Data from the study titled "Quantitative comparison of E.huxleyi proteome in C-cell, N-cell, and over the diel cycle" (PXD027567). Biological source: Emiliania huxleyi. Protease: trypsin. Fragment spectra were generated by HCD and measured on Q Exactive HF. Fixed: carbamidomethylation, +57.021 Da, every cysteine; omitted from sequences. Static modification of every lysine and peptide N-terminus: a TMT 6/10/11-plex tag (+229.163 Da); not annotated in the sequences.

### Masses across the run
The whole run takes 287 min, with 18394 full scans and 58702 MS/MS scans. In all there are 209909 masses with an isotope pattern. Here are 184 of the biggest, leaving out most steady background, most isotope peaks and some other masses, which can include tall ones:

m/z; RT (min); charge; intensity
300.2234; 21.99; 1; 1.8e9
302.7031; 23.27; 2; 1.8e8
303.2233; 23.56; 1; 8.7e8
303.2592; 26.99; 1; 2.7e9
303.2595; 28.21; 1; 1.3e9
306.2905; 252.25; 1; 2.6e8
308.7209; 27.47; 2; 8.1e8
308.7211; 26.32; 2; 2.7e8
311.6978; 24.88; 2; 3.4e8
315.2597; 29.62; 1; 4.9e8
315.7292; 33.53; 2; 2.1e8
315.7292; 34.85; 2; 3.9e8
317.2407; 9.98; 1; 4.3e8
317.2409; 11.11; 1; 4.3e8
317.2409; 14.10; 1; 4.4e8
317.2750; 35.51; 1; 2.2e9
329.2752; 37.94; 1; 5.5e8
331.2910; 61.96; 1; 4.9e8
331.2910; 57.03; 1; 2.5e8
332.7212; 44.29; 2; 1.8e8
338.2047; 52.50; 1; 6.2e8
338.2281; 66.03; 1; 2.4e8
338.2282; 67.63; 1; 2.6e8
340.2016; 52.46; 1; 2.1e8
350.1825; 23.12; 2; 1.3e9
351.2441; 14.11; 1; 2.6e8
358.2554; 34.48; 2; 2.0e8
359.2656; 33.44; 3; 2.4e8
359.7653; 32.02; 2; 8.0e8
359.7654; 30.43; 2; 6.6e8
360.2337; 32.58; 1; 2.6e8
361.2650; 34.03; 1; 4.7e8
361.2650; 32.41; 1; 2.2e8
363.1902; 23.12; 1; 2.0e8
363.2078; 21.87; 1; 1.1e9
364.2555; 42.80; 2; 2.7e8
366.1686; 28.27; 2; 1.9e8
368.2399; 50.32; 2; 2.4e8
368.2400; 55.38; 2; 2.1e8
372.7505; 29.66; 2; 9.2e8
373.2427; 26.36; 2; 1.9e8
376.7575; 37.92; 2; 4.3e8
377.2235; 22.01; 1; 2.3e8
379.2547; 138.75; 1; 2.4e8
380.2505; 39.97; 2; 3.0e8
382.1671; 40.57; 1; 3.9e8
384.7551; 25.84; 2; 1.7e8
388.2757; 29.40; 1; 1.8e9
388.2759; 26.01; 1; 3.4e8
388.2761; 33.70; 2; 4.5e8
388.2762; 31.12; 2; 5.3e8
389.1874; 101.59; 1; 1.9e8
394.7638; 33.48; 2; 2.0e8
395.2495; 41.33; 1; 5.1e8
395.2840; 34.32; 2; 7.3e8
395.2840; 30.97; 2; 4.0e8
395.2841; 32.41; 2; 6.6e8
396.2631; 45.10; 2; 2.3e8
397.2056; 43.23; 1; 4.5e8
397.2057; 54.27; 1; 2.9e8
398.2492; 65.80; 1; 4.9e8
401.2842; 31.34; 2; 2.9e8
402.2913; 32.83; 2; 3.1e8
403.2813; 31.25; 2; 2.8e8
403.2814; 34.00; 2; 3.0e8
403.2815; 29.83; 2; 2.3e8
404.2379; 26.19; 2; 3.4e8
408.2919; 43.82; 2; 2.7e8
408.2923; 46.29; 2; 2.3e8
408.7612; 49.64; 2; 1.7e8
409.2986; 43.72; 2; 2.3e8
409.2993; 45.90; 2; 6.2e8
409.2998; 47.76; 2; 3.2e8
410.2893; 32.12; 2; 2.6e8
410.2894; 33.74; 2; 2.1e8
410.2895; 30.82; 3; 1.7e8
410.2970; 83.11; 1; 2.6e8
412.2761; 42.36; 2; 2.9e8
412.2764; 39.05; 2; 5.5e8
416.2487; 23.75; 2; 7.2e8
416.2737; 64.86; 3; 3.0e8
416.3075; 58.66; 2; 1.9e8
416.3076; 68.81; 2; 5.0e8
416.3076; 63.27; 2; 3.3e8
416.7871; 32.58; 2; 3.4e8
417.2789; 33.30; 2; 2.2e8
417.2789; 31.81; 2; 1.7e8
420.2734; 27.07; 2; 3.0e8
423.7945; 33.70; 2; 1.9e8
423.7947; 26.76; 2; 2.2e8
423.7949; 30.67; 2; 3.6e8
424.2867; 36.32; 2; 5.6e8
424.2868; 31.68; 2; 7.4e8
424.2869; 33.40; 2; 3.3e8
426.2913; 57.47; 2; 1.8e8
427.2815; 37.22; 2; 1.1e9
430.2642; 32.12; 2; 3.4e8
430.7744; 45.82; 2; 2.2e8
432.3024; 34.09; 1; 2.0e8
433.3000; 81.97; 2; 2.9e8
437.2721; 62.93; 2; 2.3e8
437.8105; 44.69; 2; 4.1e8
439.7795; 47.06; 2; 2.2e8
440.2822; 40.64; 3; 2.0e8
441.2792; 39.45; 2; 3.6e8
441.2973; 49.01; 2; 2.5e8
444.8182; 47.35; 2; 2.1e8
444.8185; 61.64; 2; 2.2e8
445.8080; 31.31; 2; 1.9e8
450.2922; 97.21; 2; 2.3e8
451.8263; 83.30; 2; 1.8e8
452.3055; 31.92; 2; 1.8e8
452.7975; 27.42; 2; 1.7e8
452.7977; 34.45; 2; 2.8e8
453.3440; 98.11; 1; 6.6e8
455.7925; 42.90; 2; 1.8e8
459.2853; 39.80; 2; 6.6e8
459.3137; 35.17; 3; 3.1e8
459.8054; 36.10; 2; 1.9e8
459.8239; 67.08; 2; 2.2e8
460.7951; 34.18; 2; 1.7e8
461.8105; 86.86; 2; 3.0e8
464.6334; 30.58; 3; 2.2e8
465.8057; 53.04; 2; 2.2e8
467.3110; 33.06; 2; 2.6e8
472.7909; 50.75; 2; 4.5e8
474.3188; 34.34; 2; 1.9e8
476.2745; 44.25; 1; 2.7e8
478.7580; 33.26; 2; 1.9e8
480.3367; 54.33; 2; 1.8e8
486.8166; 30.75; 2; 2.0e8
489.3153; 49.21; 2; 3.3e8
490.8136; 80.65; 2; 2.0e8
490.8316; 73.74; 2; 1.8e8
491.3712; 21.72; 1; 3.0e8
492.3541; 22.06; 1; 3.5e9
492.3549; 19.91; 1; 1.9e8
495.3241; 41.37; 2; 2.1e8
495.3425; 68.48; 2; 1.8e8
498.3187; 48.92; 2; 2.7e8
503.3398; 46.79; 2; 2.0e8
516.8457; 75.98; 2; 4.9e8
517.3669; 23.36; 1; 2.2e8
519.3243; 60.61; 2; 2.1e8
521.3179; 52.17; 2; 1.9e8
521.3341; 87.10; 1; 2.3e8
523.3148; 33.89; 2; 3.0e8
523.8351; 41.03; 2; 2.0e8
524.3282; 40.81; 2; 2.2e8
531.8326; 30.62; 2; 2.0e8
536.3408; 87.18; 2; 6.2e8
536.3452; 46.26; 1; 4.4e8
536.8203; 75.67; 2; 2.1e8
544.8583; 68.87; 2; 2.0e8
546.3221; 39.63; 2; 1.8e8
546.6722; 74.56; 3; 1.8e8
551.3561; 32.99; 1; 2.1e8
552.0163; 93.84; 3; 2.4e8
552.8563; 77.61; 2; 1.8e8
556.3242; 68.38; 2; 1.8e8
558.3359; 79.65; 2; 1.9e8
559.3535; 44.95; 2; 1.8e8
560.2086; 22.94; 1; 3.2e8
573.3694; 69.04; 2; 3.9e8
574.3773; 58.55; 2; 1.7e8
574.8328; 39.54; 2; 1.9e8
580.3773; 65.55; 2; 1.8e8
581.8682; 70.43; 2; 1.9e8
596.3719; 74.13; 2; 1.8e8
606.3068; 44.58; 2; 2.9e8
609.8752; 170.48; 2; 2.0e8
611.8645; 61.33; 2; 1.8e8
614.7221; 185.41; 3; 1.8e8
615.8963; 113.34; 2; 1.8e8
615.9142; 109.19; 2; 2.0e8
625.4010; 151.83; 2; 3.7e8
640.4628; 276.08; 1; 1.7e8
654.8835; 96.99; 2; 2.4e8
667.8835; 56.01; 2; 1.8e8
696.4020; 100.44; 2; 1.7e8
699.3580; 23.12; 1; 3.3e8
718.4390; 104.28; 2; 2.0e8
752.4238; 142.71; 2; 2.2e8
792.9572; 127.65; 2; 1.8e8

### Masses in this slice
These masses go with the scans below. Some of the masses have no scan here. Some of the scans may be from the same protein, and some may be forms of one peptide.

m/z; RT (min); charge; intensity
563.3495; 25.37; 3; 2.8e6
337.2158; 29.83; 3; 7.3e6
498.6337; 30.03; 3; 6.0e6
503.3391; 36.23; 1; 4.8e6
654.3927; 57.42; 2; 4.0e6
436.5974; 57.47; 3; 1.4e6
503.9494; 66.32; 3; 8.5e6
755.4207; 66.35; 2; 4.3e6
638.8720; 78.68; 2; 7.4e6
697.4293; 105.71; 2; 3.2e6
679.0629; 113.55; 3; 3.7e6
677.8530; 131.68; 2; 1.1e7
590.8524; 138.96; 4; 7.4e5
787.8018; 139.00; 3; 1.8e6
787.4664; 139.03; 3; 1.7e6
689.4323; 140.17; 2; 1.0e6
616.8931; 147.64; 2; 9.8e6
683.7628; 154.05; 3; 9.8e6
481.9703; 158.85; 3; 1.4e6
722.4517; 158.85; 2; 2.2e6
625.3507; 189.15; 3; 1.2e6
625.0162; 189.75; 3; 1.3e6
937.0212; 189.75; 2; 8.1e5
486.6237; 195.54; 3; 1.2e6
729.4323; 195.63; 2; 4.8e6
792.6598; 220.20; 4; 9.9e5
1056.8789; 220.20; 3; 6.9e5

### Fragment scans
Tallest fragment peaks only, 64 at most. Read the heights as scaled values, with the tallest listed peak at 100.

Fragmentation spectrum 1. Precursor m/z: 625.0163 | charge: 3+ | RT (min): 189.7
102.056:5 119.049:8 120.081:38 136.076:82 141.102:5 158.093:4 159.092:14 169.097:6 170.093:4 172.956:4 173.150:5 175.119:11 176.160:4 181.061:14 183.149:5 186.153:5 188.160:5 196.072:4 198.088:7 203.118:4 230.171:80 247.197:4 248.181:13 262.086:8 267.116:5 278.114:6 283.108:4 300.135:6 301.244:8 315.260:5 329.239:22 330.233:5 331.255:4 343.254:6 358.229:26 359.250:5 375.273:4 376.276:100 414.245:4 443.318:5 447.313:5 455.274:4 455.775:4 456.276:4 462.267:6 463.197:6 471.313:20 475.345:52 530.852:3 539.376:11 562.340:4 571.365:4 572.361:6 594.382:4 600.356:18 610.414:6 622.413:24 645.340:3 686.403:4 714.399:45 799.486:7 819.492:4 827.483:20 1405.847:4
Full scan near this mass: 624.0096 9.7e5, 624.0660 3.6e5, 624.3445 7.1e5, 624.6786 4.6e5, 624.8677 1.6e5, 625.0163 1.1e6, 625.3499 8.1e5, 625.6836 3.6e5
First choice: QIENLYNM(+15.99)FVK
Chance of being right: 99%
From: Succinate--CoA ligase [ADP-forming] subunit beta, mitochondrial (EMIHUDRAFT_436533, R1C2C0)
Peak annotations: 102.056 = immonium E | 120.081 = immonium F | 136.076 = immonium Y | 230.171 = whole tag | 262.086 = internal NM(+15.99) | 278.114 = internal YN | 330.233 = a1 | 358.229 = b1 | 359.250 = y1-NH3 | 376.276 = y1 | 443.318 = a2 | 471.313 = b2 | 475.345 = y2 | 572.361 = a3 | 600.356 = b3 | 622.413 = y3 | 686.403 = a4 | 714.399 = b4 | 799.486 = a5 | 819.492 = y5-CH4SO | 827.483 = b5

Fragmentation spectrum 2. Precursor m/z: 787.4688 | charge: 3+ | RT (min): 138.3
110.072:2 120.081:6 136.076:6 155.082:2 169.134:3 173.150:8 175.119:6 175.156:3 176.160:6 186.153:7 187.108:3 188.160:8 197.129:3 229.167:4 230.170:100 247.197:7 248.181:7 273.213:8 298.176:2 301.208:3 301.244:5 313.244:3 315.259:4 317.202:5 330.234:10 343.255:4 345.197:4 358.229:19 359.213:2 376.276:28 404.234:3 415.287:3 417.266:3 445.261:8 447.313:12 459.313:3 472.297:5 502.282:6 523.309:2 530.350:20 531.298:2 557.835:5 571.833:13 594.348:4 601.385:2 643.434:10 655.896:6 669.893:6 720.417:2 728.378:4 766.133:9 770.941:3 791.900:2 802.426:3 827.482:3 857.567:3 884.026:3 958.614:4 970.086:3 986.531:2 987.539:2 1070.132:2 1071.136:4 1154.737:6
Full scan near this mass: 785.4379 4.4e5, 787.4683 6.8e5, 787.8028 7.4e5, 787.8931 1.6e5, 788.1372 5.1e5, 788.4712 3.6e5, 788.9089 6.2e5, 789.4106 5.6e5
First choice: QSGPEGKPVTTLLM(+15.99)AK
Chance of being right: 99%
From: Succinate--CoA ligase [ADP-forming] subunit beta, mitochondrial (EMIHUDRAFT_436533, R1C2C0)
Peak annotations: 230.170 = whole tag | 298.176 = internal PVT | 330.234 = a1 | 358.229 = b1 | 376.276 = y1 | 417.266 = a2 | 445.261 = b2 | 447.313 = y2 | 502.282 = b3 | 530.350 = y3-CH4SO | 571.833 = b7++ | 594.348 = y3 | 643.434 = y4-CH4SO | 669.893 = b9++ | 720.417 = b10++ | 728.378 = b5 | 766.133 = p-CH4SO+++ | 770.941 = b11++ | 827.482 = b12++ | 857.567 = y6-CH4SO | 884.026 = b13++ | 958.614 = y7-CH4SO | 1154.737 = y9-CH4SO

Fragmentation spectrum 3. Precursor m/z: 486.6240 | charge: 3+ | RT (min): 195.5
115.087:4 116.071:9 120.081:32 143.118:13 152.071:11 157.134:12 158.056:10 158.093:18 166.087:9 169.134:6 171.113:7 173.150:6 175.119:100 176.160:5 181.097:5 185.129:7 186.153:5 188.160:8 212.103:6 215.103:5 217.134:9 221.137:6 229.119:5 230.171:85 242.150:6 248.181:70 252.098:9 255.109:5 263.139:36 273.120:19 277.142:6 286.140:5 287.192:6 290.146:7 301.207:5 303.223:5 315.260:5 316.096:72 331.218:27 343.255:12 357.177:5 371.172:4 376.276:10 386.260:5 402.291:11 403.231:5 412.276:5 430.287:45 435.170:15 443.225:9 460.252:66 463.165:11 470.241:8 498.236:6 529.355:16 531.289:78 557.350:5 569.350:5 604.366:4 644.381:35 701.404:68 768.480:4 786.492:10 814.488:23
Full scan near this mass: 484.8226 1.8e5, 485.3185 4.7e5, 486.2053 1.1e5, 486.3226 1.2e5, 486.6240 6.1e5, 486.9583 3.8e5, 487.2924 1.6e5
First choice: TVVDGLIAGLDR
Chance of being right: 99%
From: Succinate--CoA ligase [ADP-forming] subunit beta, mitochondrial (EMIHUDRAFT_436533, R1C2C0)
Peak annotations: 143.118 = internal GL-CO | 157.134 = internal IA-CO | 158.093 = y1-NH3 | 171.113 = internal GL | 175.119 = y1 | 185.129 = internal IA | 215.103 = internal VD | 229.119 = internal LD | 230.171 = whole tag | 242.150 = internal IAG | 273.120 = y2-NH3 | 286.140 = internal DGL | 290.146 = y2 | 303.223 = a1 | 331.218 = b1 | 357.177 = internal AGLD | 402.291 = a2 | 403.231 = y3 | 412.276 = b2-H2O | 430.287 = b2 | 443.225 = y4-NH3 | 460.252 = y4 | 529.355 = b3 | 531.289 = y5 | 644.381 = b4 | 701.404 = b5 | 786.492 = a6 | 814.488 = b6

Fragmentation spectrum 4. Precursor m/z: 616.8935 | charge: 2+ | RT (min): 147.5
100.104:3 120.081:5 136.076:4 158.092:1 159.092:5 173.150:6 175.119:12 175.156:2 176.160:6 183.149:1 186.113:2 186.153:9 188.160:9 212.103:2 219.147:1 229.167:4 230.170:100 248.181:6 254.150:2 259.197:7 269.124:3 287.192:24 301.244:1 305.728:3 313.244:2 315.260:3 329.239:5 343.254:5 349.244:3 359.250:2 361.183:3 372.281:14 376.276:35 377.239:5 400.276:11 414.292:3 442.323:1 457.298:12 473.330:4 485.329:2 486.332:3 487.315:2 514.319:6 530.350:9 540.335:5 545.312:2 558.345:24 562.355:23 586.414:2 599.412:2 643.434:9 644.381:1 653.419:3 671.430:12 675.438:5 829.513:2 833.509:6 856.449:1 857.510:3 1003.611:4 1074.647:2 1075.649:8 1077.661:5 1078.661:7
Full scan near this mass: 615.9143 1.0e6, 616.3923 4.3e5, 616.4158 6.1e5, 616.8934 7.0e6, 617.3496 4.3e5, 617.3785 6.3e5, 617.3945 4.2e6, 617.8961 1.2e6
First choice: GLGTIWK
Chance of being right: 99%
From: Succinate--CoA ligase [ADP-forming] subunit beta, mitochondrial (EMIHUDRAFT_436533, R1C2C0)
Peak annotations: 159.092 = immonium W | 230.170 = whole tag | 259.197 = a1 | 287.192 = b1 | 359.250 = y1-NH3 | 372.281 = a2 | 376.276 = y1 | 400.276 = b2 | 457.298 = b3 | 530.350 = a4 | 540.335 = b4-H2O | 558.345 = b4 | 562.355 = y2 | 643.434 = a5 | 653.419 = b5-H2O | 671.430 = b5 | 675.438 = y3 | 829.513 = a6 | 833.509 = y5 | 857.510 = b6

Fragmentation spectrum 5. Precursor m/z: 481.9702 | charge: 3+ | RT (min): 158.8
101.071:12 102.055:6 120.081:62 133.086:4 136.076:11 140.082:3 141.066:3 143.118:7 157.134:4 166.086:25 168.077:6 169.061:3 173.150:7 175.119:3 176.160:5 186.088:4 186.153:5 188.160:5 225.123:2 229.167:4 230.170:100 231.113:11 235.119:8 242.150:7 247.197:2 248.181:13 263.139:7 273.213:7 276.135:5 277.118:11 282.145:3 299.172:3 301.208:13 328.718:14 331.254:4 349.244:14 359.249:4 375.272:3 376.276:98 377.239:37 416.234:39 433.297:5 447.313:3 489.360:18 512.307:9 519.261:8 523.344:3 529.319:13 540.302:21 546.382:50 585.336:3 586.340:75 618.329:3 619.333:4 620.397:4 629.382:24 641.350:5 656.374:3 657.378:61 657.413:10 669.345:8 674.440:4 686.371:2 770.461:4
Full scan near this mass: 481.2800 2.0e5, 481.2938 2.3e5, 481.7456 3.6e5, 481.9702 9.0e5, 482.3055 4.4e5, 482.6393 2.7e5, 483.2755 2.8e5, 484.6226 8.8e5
First choice: ADLGALQGLK
Chance of being right: 99%
From: protochlorophyllide reductase (EHUX00137_LOCUS32802, A0A7S3WTW9)
Peak annotations: 101.071 = immonium Q | 186.088 = internal QG | 230.170 = whole tag | 242.150 = internal LQ | 273.213 = a1 | 299.172 = internal LQG | 301.208 = b1 | 359.249 = y1-NH3 | 376.276 = y1 | 416.234 = b2 | 489.360 = y2 | 529.319 = b3 | 546.382 = y3 | 586.340 = b4 | 629.382 = a5 | 657.378 = b5 | 657.413 = y4-NH3 | 674.440 = y4 | 770.461 = b6

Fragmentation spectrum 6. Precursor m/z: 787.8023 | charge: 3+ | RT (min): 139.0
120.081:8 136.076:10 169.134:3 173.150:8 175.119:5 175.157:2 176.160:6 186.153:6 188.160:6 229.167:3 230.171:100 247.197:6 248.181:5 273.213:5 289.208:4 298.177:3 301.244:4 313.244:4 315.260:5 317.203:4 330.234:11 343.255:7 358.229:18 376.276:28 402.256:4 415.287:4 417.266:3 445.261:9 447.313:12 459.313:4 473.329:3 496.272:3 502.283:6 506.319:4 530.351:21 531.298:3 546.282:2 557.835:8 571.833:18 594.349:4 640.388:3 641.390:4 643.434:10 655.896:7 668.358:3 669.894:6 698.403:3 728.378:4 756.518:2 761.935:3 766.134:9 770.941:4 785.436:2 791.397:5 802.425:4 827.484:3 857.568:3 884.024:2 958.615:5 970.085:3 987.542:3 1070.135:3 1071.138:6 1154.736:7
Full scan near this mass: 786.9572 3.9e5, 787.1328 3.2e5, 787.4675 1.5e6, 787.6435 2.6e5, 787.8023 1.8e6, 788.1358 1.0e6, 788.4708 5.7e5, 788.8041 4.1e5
First choice: QSGPEGKPVTTLLM(+15.99)AK picked at isotope +1
Chance of being right: 99%
From: Succinate--CoA ligase [ADP-forming] subunit beta, mitochondrial (EMIHUDRAFT_436533, R1C2C0)
Peak annotations: 230.171 = whole tag | 298.177 = internal PVT | 330.234 = a1 | 358.229 = b1 | 376.276 = y1 | 417.266 = a2 | 445.261 = b2 | 447.313 = y2 | 502.283 = b3 | 530.351 = y3-CH4SO | 571.833 = b7++ | 594.349 = y3 | 643.434 = y4-CH4SO | 669.894 = b9++ | 728.378 = b5 | 756.518 = y5-CH4SO | 761.935 = b11-H2O++ | 766.134 = p-CH4SO+++ | 770.941 = b11++ | 827.484 = b12++ | 857.568 = y6-CH4SO | 884.024 = b13++ | 958.615 = y7-CH4SO | 1154.736 = y9-CH4SO

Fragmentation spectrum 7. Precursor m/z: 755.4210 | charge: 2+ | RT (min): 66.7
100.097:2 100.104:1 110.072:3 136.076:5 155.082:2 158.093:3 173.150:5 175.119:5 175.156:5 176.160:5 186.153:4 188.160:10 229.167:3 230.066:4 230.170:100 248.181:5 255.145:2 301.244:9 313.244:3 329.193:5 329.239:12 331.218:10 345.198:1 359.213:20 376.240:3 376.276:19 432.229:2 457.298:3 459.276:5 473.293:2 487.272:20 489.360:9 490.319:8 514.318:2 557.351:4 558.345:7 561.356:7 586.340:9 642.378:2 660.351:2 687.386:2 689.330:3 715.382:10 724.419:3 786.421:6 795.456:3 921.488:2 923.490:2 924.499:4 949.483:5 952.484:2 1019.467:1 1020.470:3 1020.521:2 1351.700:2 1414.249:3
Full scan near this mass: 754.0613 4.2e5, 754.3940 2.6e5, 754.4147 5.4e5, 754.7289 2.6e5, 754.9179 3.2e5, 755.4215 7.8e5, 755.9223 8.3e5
First choice: EQVEAYANK
Chance of being right: 99%
From: Succinate--CoA ligase [ADP-forming] subunit beta, mitochondrial (EMIHUDRAFT_436533, R1C2C0)
Peak annotations: 136.076 = immonium Y | 230.170 = whole tag | 331.218 = a1 | 359.213 = b1 | 376.276 = y1 | 459.276 = a2 | 473.293 = y2-NH3 | 487.272 = b2 | 490.319 = y2 | 558.345 = a3 | 561.356 = y3 | 586.340 = b3 | 687.386 = a4 | 715.382 = b4 | 724.419 = y4 | 786.421 = b5 | 795.456 = y5 | 921.488 = a6 | 924.499 = y6 | 949.483 = b6 | 1020.521 = b7

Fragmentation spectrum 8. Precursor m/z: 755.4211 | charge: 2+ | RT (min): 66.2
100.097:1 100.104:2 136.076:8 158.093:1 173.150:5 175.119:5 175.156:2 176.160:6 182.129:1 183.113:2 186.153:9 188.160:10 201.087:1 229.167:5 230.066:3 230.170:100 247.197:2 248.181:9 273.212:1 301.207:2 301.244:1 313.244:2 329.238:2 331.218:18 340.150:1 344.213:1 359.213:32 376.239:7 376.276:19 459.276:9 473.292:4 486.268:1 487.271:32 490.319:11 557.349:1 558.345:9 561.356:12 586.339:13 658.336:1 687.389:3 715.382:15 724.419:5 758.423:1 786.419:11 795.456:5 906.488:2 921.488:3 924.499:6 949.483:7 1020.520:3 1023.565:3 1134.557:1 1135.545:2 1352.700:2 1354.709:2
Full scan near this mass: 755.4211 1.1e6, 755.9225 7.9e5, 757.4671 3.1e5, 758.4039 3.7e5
The same precursor as scan 7. Recurring here: that scan's b6, b7, y1, y2, y3, y4, y5 and y6.
First choice: EQVEAYANK
Chance of being right: 99%
From: Succinate--CoA ligase [ADP-forming] subunit beta, mitochondrial (EMIHUDRAFT_436533, R1C2C0)
Peak annotations: 136.076 = immonium Y | 201.087 = internal EA | 230.170 = whole tag | 331.218 = a1 | 359.213 = b1 | 376.276 = y1 | 459.276 = a2 | 473.292 = y2-NH3 | 487.271 = b2 | 490.319 = y2 | 558.345 = a3 | 561.356 = y3 | 586.339 = b3 | 687.389 = a4 | 715.382 = b4 | 724.419 = y4 | 758.423 = a5 | 786.419 = b5 | 795.456 = y5 | 906.488 = y6-H2O | 921.488 = a6 | 924.499 = y6 | 949.483 = b6 | 1020.520 = b7 | 1023.565 = y7 | 1134.557 = b8

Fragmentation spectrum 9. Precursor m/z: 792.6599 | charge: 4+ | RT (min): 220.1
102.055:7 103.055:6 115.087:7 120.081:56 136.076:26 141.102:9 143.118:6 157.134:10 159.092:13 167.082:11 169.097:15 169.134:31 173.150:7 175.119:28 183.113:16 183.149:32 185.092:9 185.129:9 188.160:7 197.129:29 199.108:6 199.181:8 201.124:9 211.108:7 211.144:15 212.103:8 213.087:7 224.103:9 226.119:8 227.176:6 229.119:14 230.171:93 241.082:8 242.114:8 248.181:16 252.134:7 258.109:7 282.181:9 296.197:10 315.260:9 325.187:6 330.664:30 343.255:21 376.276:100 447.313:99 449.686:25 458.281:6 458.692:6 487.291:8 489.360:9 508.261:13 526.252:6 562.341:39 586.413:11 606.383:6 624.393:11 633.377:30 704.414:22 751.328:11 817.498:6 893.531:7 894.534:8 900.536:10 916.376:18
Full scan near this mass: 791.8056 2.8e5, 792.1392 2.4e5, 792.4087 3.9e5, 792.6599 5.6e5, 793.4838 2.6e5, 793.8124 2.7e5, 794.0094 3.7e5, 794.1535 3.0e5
First choice: YDCTM(+15.99)VEVNPIAEDPSGLLLAADAK picked at isotope +1
Chance of being right: 90%
From: Succinate--CoA ligase [ADP-forming] subunit beta, mitochondrial (EMIHUDRAFT_436533, R1C2C0)
Peak annotations: 102.055 = immonium E | 136.076 = immonium Y | 224.103 = internal PSG-H2O | 230.171 = whole tag | 242.114 = internal PSG | 258.109 = internal AAD | 282.181 = internal PIA | 325.187 = internal NPI | 376.276 = y1 | 447.313 = y2 | 508.261 = b2 | 526.252 = internal PIAED | 562.341 = y3 | 633.377 = y4 | 704.414 = y5 | 751.328 = b4-H2O | 817.498 = y6 | 916.376 = b5

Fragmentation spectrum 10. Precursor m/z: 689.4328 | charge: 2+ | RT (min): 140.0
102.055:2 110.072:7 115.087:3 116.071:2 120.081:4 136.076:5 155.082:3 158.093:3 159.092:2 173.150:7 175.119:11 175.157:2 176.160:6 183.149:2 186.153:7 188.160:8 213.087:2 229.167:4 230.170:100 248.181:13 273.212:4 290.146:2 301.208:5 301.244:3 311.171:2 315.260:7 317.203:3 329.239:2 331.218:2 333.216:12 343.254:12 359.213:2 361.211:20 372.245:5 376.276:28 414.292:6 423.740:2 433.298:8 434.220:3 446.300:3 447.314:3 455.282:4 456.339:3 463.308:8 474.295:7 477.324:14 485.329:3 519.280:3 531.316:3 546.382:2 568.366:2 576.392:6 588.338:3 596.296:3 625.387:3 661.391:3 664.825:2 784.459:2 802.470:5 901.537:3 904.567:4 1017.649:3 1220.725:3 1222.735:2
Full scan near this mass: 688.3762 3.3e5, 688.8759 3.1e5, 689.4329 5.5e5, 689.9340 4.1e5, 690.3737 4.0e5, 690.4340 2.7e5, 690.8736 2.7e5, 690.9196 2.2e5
First choice: MLGGTLVTK
Chance of being right: 99%
From: Succinate--CoA ligase [ADP-forming] subunit beta, mitochondrial (EMIHUDRAFT_436533, R1C2C0)
Peak annotations: 230.170 = whole tag | 333.216 = a1 | 361.211 = b1 | 376.276 = y1 | 446.300 = a2 | 474.295 = b2 | 477.324 = y2 | 531.316 = b3 | 576.392 = y3 | 588.338 = b4 | 784.459 = b6-H2O | 802.470 = b6 | 901.537 = b7 | 904.567 = y7 | 1017.649 = y8

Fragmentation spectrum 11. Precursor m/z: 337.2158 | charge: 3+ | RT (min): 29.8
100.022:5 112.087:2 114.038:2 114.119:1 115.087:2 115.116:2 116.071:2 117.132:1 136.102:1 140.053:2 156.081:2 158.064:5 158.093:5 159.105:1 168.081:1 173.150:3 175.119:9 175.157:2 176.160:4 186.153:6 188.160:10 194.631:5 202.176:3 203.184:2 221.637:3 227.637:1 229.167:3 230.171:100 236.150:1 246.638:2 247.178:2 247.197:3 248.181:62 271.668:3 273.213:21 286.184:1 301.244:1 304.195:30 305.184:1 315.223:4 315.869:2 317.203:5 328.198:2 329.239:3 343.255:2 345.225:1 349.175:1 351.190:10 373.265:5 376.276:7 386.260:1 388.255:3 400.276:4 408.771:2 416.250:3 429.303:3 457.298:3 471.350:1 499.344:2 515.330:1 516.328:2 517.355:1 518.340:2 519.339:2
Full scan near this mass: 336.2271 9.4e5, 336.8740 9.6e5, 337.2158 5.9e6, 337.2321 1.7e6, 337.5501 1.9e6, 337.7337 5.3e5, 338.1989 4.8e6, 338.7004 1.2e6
First choice: no confident match

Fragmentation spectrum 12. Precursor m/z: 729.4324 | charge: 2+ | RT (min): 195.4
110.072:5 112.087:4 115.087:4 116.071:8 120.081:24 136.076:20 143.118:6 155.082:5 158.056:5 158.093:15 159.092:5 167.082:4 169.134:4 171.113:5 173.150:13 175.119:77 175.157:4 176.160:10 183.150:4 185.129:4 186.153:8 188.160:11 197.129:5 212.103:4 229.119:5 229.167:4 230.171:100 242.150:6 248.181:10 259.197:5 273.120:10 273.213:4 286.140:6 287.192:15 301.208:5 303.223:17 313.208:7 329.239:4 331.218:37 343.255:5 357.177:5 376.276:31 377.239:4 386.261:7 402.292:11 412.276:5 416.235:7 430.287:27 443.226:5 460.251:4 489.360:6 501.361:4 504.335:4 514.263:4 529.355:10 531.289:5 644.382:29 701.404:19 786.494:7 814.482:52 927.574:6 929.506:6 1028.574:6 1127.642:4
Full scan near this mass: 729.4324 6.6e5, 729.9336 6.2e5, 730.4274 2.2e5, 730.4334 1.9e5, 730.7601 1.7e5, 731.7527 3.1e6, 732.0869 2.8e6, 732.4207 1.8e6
Same neutral mass as scan 3, in a different charge state and at about the same time. Shared peaks include that scan's b2, b3, b4, b5, b6, y1, y4 and y5.
First choice: TVVDGLIAGLDR
Chance of being right: 99%
From: Succinate--CoA ligase [ADP-forming] subunit beta, mitochondrial (EMIHUDRAFT_436533, R1C2C0)
Peak annotations: 112.087 = immonium R-NH3 | 143.118 = internal GL-CO | 158.093 = y1-NH3 | 171.113 = internal GL | 175.119 = y1 | 185.129 = internal IA | 229.119 = internal LD | 230.171 = whole tag | 242.150 = internal IAG | 273.120 = y2-NH3 | 286.140 = internal DGL | 303.223 = a1 | 331.218 = b1 | 357.177 = internal AGLD | 402.292 = a2 | 412.276 = b2-H2O | 430.287 = b2 | 443.226 = y4-NH3 | 460.251 = y4 | 501.361 = a3 | 514.263 = y5-NH3 | 529.355 = b3 | 531.289 = y5 | 644.382 = b4 | 701.404 = b5 | 786.494 = a6 | 814.482 = b6 | 927.574 = b7 | 929.506 = y9 | 1028.574 = y10 | 1127.642 = y11

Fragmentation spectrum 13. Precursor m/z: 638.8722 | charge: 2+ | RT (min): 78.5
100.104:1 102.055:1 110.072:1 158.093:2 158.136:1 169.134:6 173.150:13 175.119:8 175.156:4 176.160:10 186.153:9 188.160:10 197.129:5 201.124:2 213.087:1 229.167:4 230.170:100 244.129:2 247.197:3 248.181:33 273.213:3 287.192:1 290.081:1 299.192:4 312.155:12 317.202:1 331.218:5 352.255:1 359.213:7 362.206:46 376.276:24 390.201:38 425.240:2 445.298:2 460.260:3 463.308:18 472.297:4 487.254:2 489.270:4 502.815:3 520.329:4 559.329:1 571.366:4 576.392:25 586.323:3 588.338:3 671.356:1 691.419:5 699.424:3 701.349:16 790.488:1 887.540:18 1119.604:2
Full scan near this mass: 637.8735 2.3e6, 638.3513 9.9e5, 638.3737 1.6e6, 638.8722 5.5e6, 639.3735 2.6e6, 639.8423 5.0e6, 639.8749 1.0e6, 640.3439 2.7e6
First choice: CPVDISK
Chance of being right: 99%
From: Succinate--CoA ligase [ADP-forming] subunit beta, mitochondrial (EMIHUDRAFT_436533, R1C2C0)
Peak annotations: 169.134 = internal PV-CO | 197.129 = internal PV | 201.124 = internal IS | 230.170 = whole tag | 312.155 = internal PVD | 362.206 = a1 | 376.276 = y1 | 390.201 = b1 | 425.240 = internal PVDI | 445.298 = y2-H2O | 463.308 = y2 | 487.254 = b2 | 576.392 = y3 | 586.323 = b3 | 691.419 = y4 | 701.349 = b4 | 790.488 = y5 | 887.540 = y6

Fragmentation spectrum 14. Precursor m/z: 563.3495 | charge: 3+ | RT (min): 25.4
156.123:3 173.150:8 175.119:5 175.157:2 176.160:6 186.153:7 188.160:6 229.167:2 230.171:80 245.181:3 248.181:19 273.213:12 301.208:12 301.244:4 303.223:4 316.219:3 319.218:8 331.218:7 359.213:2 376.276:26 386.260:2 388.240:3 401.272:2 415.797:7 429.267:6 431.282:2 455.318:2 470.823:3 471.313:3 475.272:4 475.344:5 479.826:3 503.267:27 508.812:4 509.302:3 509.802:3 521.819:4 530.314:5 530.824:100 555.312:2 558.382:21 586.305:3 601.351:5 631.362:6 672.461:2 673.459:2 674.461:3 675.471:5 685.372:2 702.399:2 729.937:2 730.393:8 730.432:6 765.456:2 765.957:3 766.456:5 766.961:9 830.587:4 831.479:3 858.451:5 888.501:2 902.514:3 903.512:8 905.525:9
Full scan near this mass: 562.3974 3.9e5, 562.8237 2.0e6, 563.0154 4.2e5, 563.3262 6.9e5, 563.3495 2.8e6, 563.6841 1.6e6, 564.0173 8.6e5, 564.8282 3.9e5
First choice: AQTAEQPKK
Chance of being right: 99%
From: 60S ribosomal protein L34 (EHUX00137_LOCUS48663, A0A7S3X985)
Peak annotations: 230.171 = whole tag | 273.213 = a1 | 301.208 = b1 | 376.276 = y1 | 401.272 = a2 | 415.797 = y3++ | 429.267 = b2 | 471.313 = y4-NH3++ | 479.826 = y4++ | 530.314 = b3 | 601.351 = b4 | 702.399 = a5 | 730.393 = b5 | 830.587 = y3 | 858.451 = b6

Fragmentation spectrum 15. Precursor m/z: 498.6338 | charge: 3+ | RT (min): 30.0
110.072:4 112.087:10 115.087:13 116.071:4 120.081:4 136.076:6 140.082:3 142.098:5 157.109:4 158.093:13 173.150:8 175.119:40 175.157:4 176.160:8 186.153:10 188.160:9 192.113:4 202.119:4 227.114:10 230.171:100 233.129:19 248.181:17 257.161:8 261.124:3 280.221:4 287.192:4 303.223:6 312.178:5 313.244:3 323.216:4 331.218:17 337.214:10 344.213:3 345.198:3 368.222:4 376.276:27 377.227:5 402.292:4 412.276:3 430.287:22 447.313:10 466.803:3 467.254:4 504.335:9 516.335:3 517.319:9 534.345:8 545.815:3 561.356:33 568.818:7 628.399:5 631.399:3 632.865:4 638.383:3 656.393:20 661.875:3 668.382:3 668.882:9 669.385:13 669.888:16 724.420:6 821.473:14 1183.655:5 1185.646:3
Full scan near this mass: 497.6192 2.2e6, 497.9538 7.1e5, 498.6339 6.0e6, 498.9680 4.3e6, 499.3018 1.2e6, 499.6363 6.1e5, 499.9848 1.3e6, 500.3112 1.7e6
First choice: TVSRPYGGAK
Chance of being right: 99%
From: 60S ribosomal protein L34 (EHUX00137_LOCUS48663, A0A7S3X985)
Peak annotations: 112.087 = immonium R-NH3 | 136.076 = immonium Y | 230.171 = whole tag | 303.223 = a1 | 331.218 = b1 | 337.214 = b4++ | 376.276 = y1 | 377.227 = b5-NH3++ | 402.292 = a2 | 412.276 = b2-H2O | 430.287 = b2 | 447.313 = y2 | 504.335 = y3 | 517.319 = b3 | 561.356 = y4 | 656.393 = b4-NH3 | 724.420 = y5 | 821.473 = y6

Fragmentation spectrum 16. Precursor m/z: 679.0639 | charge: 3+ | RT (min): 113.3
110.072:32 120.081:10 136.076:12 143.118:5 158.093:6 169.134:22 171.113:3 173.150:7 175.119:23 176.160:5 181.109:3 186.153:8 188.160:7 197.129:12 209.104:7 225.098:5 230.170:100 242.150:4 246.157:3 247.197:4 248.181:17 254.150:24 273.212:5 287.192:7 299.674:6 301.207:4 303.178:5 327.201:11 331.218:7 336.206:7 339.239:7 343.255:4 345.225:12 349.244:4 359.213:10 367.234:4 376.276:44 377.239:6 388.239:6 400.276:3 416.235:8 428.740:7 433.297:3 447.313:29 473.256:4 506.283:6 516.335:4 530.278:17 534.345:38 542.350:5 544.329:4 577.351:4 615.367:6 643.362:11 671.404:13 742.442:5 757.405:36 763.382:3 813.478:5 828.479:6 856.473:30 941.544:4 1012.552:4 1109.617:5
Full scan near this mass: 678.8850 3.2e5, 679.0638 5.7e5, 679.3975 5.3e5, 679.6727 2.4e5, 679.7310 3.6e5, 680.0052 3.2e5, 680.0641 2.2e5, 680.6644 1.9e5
First choice: ENGINVPVGIAAHSAK
Chance of being right: 99%
From: Succinate--CoA ligase [ADP-forming] subunit beta, mitochondrial (EMIHUDRAFT_436533, R1C2C0)
Peak annotations: 110.072 = immonium H | 143.118 = internal GI-CO | 169.134 = internal VP-CO | 171.113 = internal GI | 181.109 = internal AH-CO | 197.129 = internal VP | 209.104 = internal AH | 225.098 = internal HS | 230.170 = whole tag | 242.150 = internal GIA | 254.150 = internal PVG | 327.201 = y4-H2O++ | 331.218 = a1 | 336.206 = y4++ | 359.213 = b1 | 367.234 = internal PVGI | 376.276 = y1 | 447.313 = y2 | 473.256 = b2 | 516.335 = y3-H2O | 530.278 = b3 | 534.345 = y3 | 615.367 = a4 | 643.362 = b4 | 671.404 = y4 | 742.442 = y5 | 757.405 = b5 | 813.478 = y6 | 828.479 = a6 | 856.473 = b6 | 1109.617 = b9

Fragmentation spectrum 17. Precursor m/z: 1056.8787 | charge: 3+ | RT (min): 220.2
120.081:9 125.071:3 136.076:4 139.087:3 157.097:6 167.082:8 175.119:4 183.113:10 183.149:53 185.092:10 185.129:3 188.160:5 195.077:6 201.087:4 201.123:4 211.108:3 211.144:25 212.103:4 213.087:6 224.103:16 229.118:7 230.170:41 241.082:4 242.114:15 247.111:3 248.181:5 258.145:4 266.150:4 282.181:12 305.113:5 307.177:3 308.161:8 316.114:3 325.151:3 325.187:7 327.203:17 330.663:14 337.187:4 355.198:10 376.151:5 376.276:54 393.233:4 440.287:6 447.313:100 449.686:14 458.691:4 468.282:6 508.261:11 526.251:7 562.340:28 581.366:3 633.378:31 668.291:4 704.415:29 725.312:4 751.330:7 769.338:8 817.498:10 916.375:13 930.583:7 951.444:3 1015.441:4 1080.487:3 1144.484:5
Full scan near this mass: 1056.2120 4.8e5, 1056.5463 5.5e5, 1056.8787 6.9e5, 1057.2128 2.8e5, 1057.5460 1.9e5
First choice: YDCTM(+15.99)VEVNPIAEDPSGLLLAADAK picked at isotope +2
Chance of being right: 99%
From: Succinate--CoA ligase [ADP-forming] subunit beta, mitochondrial (EMIHUDRAFT_436533, R1C2C0)
Peak annotations: 136.076 = immonium Y | 157.097 = internal PS-CO | 167.082 = internal PS-H2O | 183.149 = internal PI-CO | 185.092 = internal PS | 185.129 = internal IA | 201.087 = internal AE | 201.123 = internal VE-CO | 211.108 = internal VE-H2O | 211.144 = internal PI | 212.103 = internal NP | 213.087 = internal DP | 224.103 = internal PSG-H2O | 229.118 = internal VE | 230.170 = whole tag | 242.114 = internal PSG | 247.111 = internal M(+15.99)V | 258.145 = internal SGL | 282.181 = internal PIA | 316.114 = internal AED | 325.187 = internal NPI | 355.198 = internal PSGL | 376.151 = internal M(+15.99)VE | 376.276 = y1 | 393.233 = b1 | 447.313 = y2 | 468.282 = internal PSGLL | 508.261 = b2 | 526.251 = internal PIAED | 562.340 = y3 | 581.366 = internal PSGLLL | 633.378 = y4 | 668.291 = b3 | 704.415 = y5 | 751.330 = b4-H2O | 769.338 = b4 | 817.498 = y6 | 916.375 = b5 | 930.583 = y7 | 951.444 = b6-CH4SO | 1015.441 = b6 | 1080.487 = b7-CH4SO | 1144.484 = b7

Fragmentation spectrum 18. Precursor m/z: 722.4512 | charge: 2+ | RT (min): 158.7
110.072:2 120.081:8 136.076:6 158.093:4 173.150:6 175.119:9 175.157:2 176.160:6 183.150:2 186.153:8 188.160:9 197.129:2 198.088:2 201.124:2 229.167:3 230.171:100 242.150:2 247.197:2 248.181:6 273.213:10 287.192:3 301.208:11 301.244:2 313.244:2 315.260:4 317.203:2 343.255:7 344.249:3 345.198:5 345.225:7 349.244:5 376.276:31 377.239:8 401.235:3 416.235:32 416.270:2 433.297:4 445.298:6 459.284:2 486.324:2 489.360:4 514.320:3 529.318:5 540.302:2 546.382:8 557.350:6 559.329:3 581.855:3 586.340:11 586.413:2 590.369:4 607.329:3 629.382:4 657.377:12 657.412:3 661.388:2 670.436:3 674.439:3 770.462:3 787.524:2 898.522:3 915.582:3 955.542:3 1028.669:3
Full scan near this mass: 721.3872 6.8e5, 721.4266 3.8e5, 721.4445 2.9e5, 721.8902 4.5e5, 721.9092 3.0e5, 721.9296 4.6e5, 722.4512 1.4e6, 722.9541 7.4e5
The same neutral mass as scan 5, in a different charge state and at about the same time. Shared peaks include that scan's b3, b4, b5, b6, y1, y2, y3 and y4.
First choice: ADLGALQGLK
Chance of being right: 99%
From: protochlorophyllide reductase (EHUX00137_LOCUS32802, A0A7S3WTW9)
Peak annotations: 230.171 = whole tag | 242.150 = internal LGA | 273.213 = a1 | 301.208 = b1 | 376.276 = y1 | 416.235 = b2 | 489.360 = y2 | 529.318 = b3 | 546.382 = y3 | 586.340 = b4 | 629.382 = a5 | 657.377 = b5 | 657.412 = y4-NH3 | 674.439 = y4 | 770.462 = b6 | 787.524 = y5 | 898.522 = b7 | 915.582 = y7 | 955.542 = b8 | 1028.669 = y8

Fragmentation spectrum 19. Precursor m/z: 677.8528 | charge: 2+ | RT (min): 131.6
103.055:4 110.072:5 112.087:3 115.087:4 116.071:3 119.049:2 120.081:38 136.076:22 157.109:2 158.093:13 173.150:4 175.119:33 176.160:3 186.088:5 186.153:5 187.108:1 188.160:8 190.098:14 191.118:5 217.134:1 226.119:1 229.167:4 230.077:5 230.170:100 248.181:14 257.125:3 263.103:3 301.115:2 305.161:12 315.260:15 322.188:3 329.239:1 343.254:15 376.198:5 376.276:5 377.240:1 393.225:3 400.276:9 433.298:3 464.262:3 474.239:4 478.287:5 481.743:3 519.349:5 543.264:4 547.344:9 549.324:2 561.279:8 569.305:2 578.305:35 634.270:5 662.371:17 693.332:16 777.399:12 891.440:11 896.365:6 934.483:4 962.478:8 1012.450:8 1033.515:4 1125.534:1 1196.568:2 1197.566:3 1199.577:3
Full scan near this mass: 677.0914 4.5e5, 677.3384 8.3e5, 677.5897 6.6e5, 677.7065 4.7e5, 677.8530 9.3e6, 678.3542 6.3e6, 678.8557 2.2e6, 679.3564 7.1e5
First choice: IGFDDNAAFR
Chance of being right: 99%
From: Succinate--CoA ligase [ADP-forming] subunit beta, mitochondrial (EMIHUDRAFT_436533, R1C2C0)
Peak annotations: 112.087 = immonium R-NH3 | 120.081 = immonium F | 157.109 = y1-H2O | 158.093 = y1-NH3 | 175.119 = y1 | 186.088 = internal NA | 230.077 = internal DN | 230.170 = whole tag | 257.125 = internal NAA | 263.103 = internal FD | 301.115 = internal DNA | 305.161 = y2-NH3 | 315.260 = a1 | 322.188 = y2 | 343.254 = b1 | 376.198 = y3-NH3 | 393.225 = y3 | 400.276 = b2 | 464.262 = y4 | 519.349 = a3 | 547.344 = b3 | 561.279 = y5-NH3 | 578.305 = y5 | 662.371 = b4 | 693.332 = y6 | 777.399 = b5 | 891.440 = b6 | 934.483 = a7 | 962.478 = b7 | 1012.450 = y9 | 1033.515 = b8

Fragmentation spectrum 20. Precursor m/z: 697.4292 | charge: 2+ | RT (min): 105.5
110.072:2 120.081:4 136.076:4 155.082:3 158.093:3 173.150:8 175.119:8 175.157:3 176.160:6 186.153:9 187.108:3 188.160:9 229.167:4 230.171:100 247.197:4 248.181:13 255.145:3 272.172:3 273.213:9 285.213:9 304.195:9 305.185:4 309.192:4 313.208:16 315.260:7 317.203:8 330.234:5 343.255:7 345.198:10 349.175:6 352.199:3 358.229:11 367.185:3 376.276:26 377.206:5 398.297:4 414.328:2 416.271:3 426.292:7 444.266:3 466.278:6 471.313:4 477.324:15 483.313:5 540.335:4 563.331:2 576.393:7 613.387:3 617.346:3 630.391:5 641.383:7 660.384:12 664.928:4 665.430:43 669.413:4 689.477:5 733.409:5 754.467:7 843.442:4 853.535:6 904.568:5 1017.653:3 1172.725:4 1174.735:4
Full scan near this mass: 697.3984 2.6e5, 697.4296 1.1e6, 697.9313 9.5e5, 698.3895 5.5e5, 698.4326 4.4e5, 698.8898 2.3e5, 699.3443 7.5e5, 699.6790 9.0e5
Against scan 10, the neutral mass is about 15.99 Da heavier. Shared peaks include scan 10's y1, y2, y3, y7 and y8. Shifted by that mass: that scan's b1 to 377.206.
First choice: M(+15.99)LGGTLVTK
Chance of being right: 90%
From: Succinate--CoA ligase [ADP-forming] subunit beta, mitochondrial (EMIHUDRAFT_436533, R1C2C0)
Peak annotations: 230.171 = whole tag | 376.276 = y1 | 377.206 = b1 | 426.292 = b2-CH4SO | 477.324 = y2 | 483.313 = b3-CH4SO | 540.335 = b4-CH4SO | 576.393 = y3 | 641.383 = b5-CH4SO | 665.430 = p-CH4SO++ | 689.477 = y4 | 754.467 = b6-CH4SO | 853.535 = b7-CH4SO | 904.568 = y7 | 1017.653 = y8

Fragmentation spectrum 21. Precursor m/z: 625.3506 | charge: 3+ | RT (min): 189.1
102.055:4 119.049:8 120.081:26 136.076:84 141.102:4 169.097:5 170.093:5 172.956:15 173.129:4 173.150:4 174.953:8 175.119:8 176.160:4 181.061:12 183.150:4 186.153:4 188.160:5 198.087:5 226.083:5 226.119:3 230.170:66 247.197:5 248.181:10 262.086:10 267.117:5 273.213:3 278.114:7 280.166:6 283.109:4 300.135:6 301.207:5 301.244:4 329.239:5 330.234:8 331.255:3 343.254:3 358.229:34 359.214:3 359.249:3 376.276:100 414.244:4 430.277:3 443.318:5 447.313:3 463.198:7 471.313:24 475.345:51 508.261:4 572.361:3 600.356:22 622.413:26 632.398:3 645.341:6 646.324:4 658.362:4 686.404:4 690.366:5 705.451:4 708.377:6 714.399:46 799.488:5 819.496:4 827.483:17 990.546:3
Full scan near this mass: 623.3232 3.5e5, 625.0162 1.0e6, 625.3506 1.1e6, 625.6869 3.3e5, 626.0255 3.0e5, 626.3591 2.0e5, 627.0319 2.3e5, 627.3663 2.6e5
First choice: QIENLYNM(+15.99)FVK picked at isotope +1
Chance of being right: 99%
From: Succinate--CoA ligase [ADP-forming] subunit beta, mitochondrial (EMIHUDRAFT_436533, R1C2C0)
Peak annotations: 102.055 = immonium E | 120.081 = immonium F | 136.076 = immonium Y | 230.170 = whole tag | 262.086 = internal NM(+15.99) | 278.114 = internal YN | 330.234 = a1 | 358.229 = b1 | 359.249 = y1-NH3 | 376.276 = y1 | 443.318 = a2 | 471.313 = b2 | 475.345 = y2 | 572.361 = a3 | 600.356 = b3 | 622.413 = y3 | 686.404 = a4 | 705.451 = y4-CH4SO | 714.399 = b4 | 799.488 = a5 | 819.496 = y5-CH4SO | 827.483 = b5 | 990.546 = b6

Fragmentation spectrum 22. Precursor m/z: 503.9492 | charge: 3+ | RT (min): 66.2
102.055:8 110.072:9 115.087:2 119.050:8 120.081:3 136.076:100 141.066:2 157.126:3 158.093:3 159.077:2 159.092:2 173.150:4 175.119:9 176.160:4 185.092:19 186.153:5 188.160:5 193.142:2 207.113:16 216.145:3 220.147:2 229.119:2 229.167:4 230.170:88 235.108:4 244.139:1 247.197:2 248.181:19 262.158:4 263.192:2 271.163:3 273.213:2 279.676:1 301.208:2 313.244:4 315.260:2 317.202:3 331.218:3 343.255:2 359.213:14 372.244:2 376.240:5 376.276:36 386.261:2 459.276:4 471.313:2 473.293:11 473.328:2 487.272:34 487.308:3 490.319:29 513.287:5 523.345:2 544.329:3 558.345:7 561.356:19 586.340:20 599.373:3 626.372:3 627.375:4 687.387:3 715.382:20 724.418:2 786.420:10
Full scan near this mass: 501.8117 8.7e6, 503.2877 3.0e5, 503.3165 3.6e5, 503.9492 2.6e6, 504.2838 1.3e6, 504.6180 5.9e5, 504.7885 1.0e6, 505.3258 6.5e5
Same neutral mass as scan 7, in a different charge state. Recurring here: scan 7's b2, b3, b4, b5, y1, y2, y3 and y4.
First choice: EQVEAYANK
Chance of being right: 99%
From: Succinate--CoA ligase [ADP-forming] subunit beta, mitochondrial (EMIHUDRAFT_436533, R1C2C0)
Peak annotations: 102.055 = immonium E | 136.076 = immonium Y | 207.113 = internal AY-CO | 229.119 = internal VE | 230.170 = whole tag | 235.108 = internal AY | 331.218 = a1 | 359.213 = b1 | 376.276 = y1 | 459.276 = a2 | 473.293 = y2-NH3 | 487.272 = b2 | 490.319 = y2 | 544.329 = y3-NH3 | 558.345 = a3 | 561.356 = y3 | 586.340 = b3 | 687.387 = a4 | 715.382 = b4 | 724.418 = y4 | 786.420 = b5

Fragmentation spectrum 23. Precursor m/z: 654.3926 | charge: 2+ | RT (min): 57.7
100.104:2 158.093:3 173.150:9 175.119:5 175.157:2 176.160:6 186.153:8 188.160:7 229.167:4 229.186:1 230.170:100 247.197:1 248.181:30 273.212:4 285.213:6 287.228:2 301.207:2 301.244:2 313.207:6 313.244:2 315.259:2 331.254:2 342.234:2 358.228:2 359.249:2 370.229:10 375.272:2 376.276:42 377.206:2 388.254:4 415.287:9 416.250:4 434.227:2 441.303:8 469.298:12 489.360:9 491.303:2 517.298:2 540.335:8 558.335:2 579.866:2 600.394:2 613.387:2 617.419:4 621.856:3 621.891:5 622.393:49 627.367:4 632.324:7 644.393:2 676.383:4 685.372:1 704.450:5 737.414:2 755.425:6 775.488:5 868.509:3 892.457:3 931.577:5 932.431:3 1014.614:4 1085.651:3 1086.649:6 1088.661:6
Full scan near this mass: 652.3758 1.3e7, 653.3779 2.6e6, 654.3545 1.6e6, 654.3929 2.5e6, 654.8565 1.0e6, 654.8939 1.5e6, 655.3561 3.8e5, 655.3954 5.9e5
First choice: M(+15.99)GVASQLK
Chance of being right: 99%
From: Succinate--CoA ligase [ADP-forming] subunit beta, mitochondrial (EMIHUDRAFT_436533, R1C2C0)
Peak annotations: 230.170 = whole tag | 359.249 = y1-NH3 | 370.229 = b2-CH4SO | 376.276 = y1 | 377.206 = b1 | 434.227 = b2 | 469.298 = b3-CH4SO | 489.360 = y2 | 540.335 = b4-CH4SO | 600.394 = y3-NH3 | 617.419 = y3 | 622.393 = p-CH4SO++ | 627.367 = b5-CH4SO | 704.450 = y4 | 755.425 = b6-CH4SO | 775.488 = y5 | 868.509 = b7-CH4SO | 931.577 = y7
Probable second peptide in the scan: WTDNADK/2 at m/z 654.36, with 491.303 = y2 | 517.298 = b2 | 632.324 = b3 | 676.383 = y4 | 892.457 = y6 | 932.431 = b6

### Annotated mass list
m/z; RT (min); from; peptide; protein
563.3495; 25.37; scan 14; AQTAEQPKK; 60S ribosomal protein L34 (A0A7S3X985)
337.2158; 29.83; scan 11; unassigned; -
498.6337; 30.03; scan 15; TVSRPYGGAK; 60S ribosomal protein L34 (A0A7S3X985)
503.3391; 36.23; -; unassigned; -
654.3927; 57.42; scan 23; M(+15.99)GVASQLK; Succinate--CoA ligase [ADP-forming] subunit beta, mitochondrial (R1C2C0)
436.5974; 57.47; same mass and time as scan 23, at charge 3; M(+15.99)GVASQLK; Succinate--CoA ligase [ADP-forming] subunit beta, mitochondrial (R1C2C0)
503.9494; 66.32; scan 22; EQVEAYANK; Succinate--CoA ligase [ADP-forming] subunit beta, mitochondrial (R1C2C0)
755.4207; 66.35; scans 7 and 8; EQVEAYANK; Succinate--CoA ligase [ADP-forming] subunit beta, mitochondrial (R1C2C0)
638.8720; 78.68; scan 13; CPVDISK; Succinate--CoA ligase [ADP-forming] subunit beta, mitochondrial (R1C2C0)
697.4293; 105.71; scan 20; M(+15.99)LGGTLVTK; Succinate--CoA ligase [ADP-forming] subunit beta, mitochondrial (R1C2C0)
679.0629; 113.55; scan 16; ENGINVPVGIAAHSAK; Succinate--CoA ligase [ADP-forming] subunit beta, mitochondrial (R1C2C0)
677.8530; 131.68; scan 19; IGFDDNAAFR; Succinate--CoA ligase [ADP-forming] subunit beta, mitochondrial (R1C2C0)
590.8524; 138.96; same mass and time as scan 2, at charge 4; QSGPEGKPVTTLLM(+15.99)AK; Succinate--CoA ligase [ADP-forming] subunit beta, mitochondrial (R1C2C0)
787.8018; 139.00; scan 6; QSGPEGKPVTTLLM(+15.99)AK picked at isotope +1; Succinate--CoA ligase [ADP-forming] subunit beta, mitochondrial (R1C2C0)
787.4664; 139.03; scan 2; QSGPEGKPVTTLLM(+15.99)AK; Succinate--CoA ligase [ADP-forming] subunit beta, mitochondrial (R1C2C0)
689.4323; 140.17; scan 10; MLGGTLVTK; Succinate--CoA ligase [ADP-forming] subunit beta, mitochondrial (R1C2C0)
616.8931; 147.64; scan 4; GLGTIWK; Succinate--CoA ligase [ADP-forming] subunit beta, mitochondrial (R1C2C0)
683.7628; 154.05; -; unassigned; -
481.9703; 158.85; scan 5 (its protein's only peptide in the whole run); ADLGALQGLK; protochlorophyllide reductase (A0A7S3WTW9) (rests on one peptide)
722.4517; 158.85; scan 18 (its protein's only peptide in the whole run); ADLGALQGLK; protochlorophyllide reductase (A0A7S3WTW9) (rests on one peptide)
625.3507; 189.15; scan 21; QIENLYNM(+15.99)FVK picked at isotope +1; Succinate--CoA ligase [ADP-forming] subunit beta, mitochondrial (R1C2C0)
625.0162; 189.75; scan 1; QIENLYNM(+15.99)FVK; Succinate--CoA ligase [ADP-forming] subunit beta, mitochondrial (R1C2C0)
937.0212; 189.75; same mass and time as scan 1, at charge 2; QIENLYNM(+15.99)FVK; Succinate--CoA ligase [ADP-forming] subunit beta, mitochondrial (R1C2C0)
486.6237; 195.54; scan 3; TVVDGLIAGLDR; Succinate--CoA ligase [ADP-forming] subunit beta, mitochondrial (R1C2C0)
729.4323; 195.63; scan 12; TVVDGLIAGLDR; Succinate--CoA ligase [ADP-forming] subunit beta, mitochondrial (R1C2C0)
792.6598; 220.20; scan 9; YDCTM(+15.99)VEVNPIAEDPSGLLLAADAK picked at isotope +1; Succinate--CoA ligase [ADP-forming] subunit beta, mitochondrial (R1C2C0)
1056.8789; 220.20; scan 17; YDCTM(+15.99)VEVNPIAEDPSGLLLAADAK picked at isotope +2; Succinate--CoA ligase [ADP-forming] subunit beta, mitochondrial (R1C2C0)

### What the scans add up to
- Scans 1, 2, 3, 4, 6, 7, 8, 9, 10, 12, 13, 16, 17, 19, 20, 21, 22 and 23: 11 peptides of Succinate--CoA ligase [ADP-forming] subunit beta, mitochondrial (EMIHUDRAFT_436533, R1C2C0). These scans cover residues 36-51, 77-83, 120-153, 200-206, 215-234 and 243-288 of its 452 residues.
- Scans 14 and 15: 2 peptides of 60S ribosomal protein L34 (EHUX00137_LOCUS48663, A0A7S3X985). These scans cover residues 84-93 and 120-128 of its 128 residues.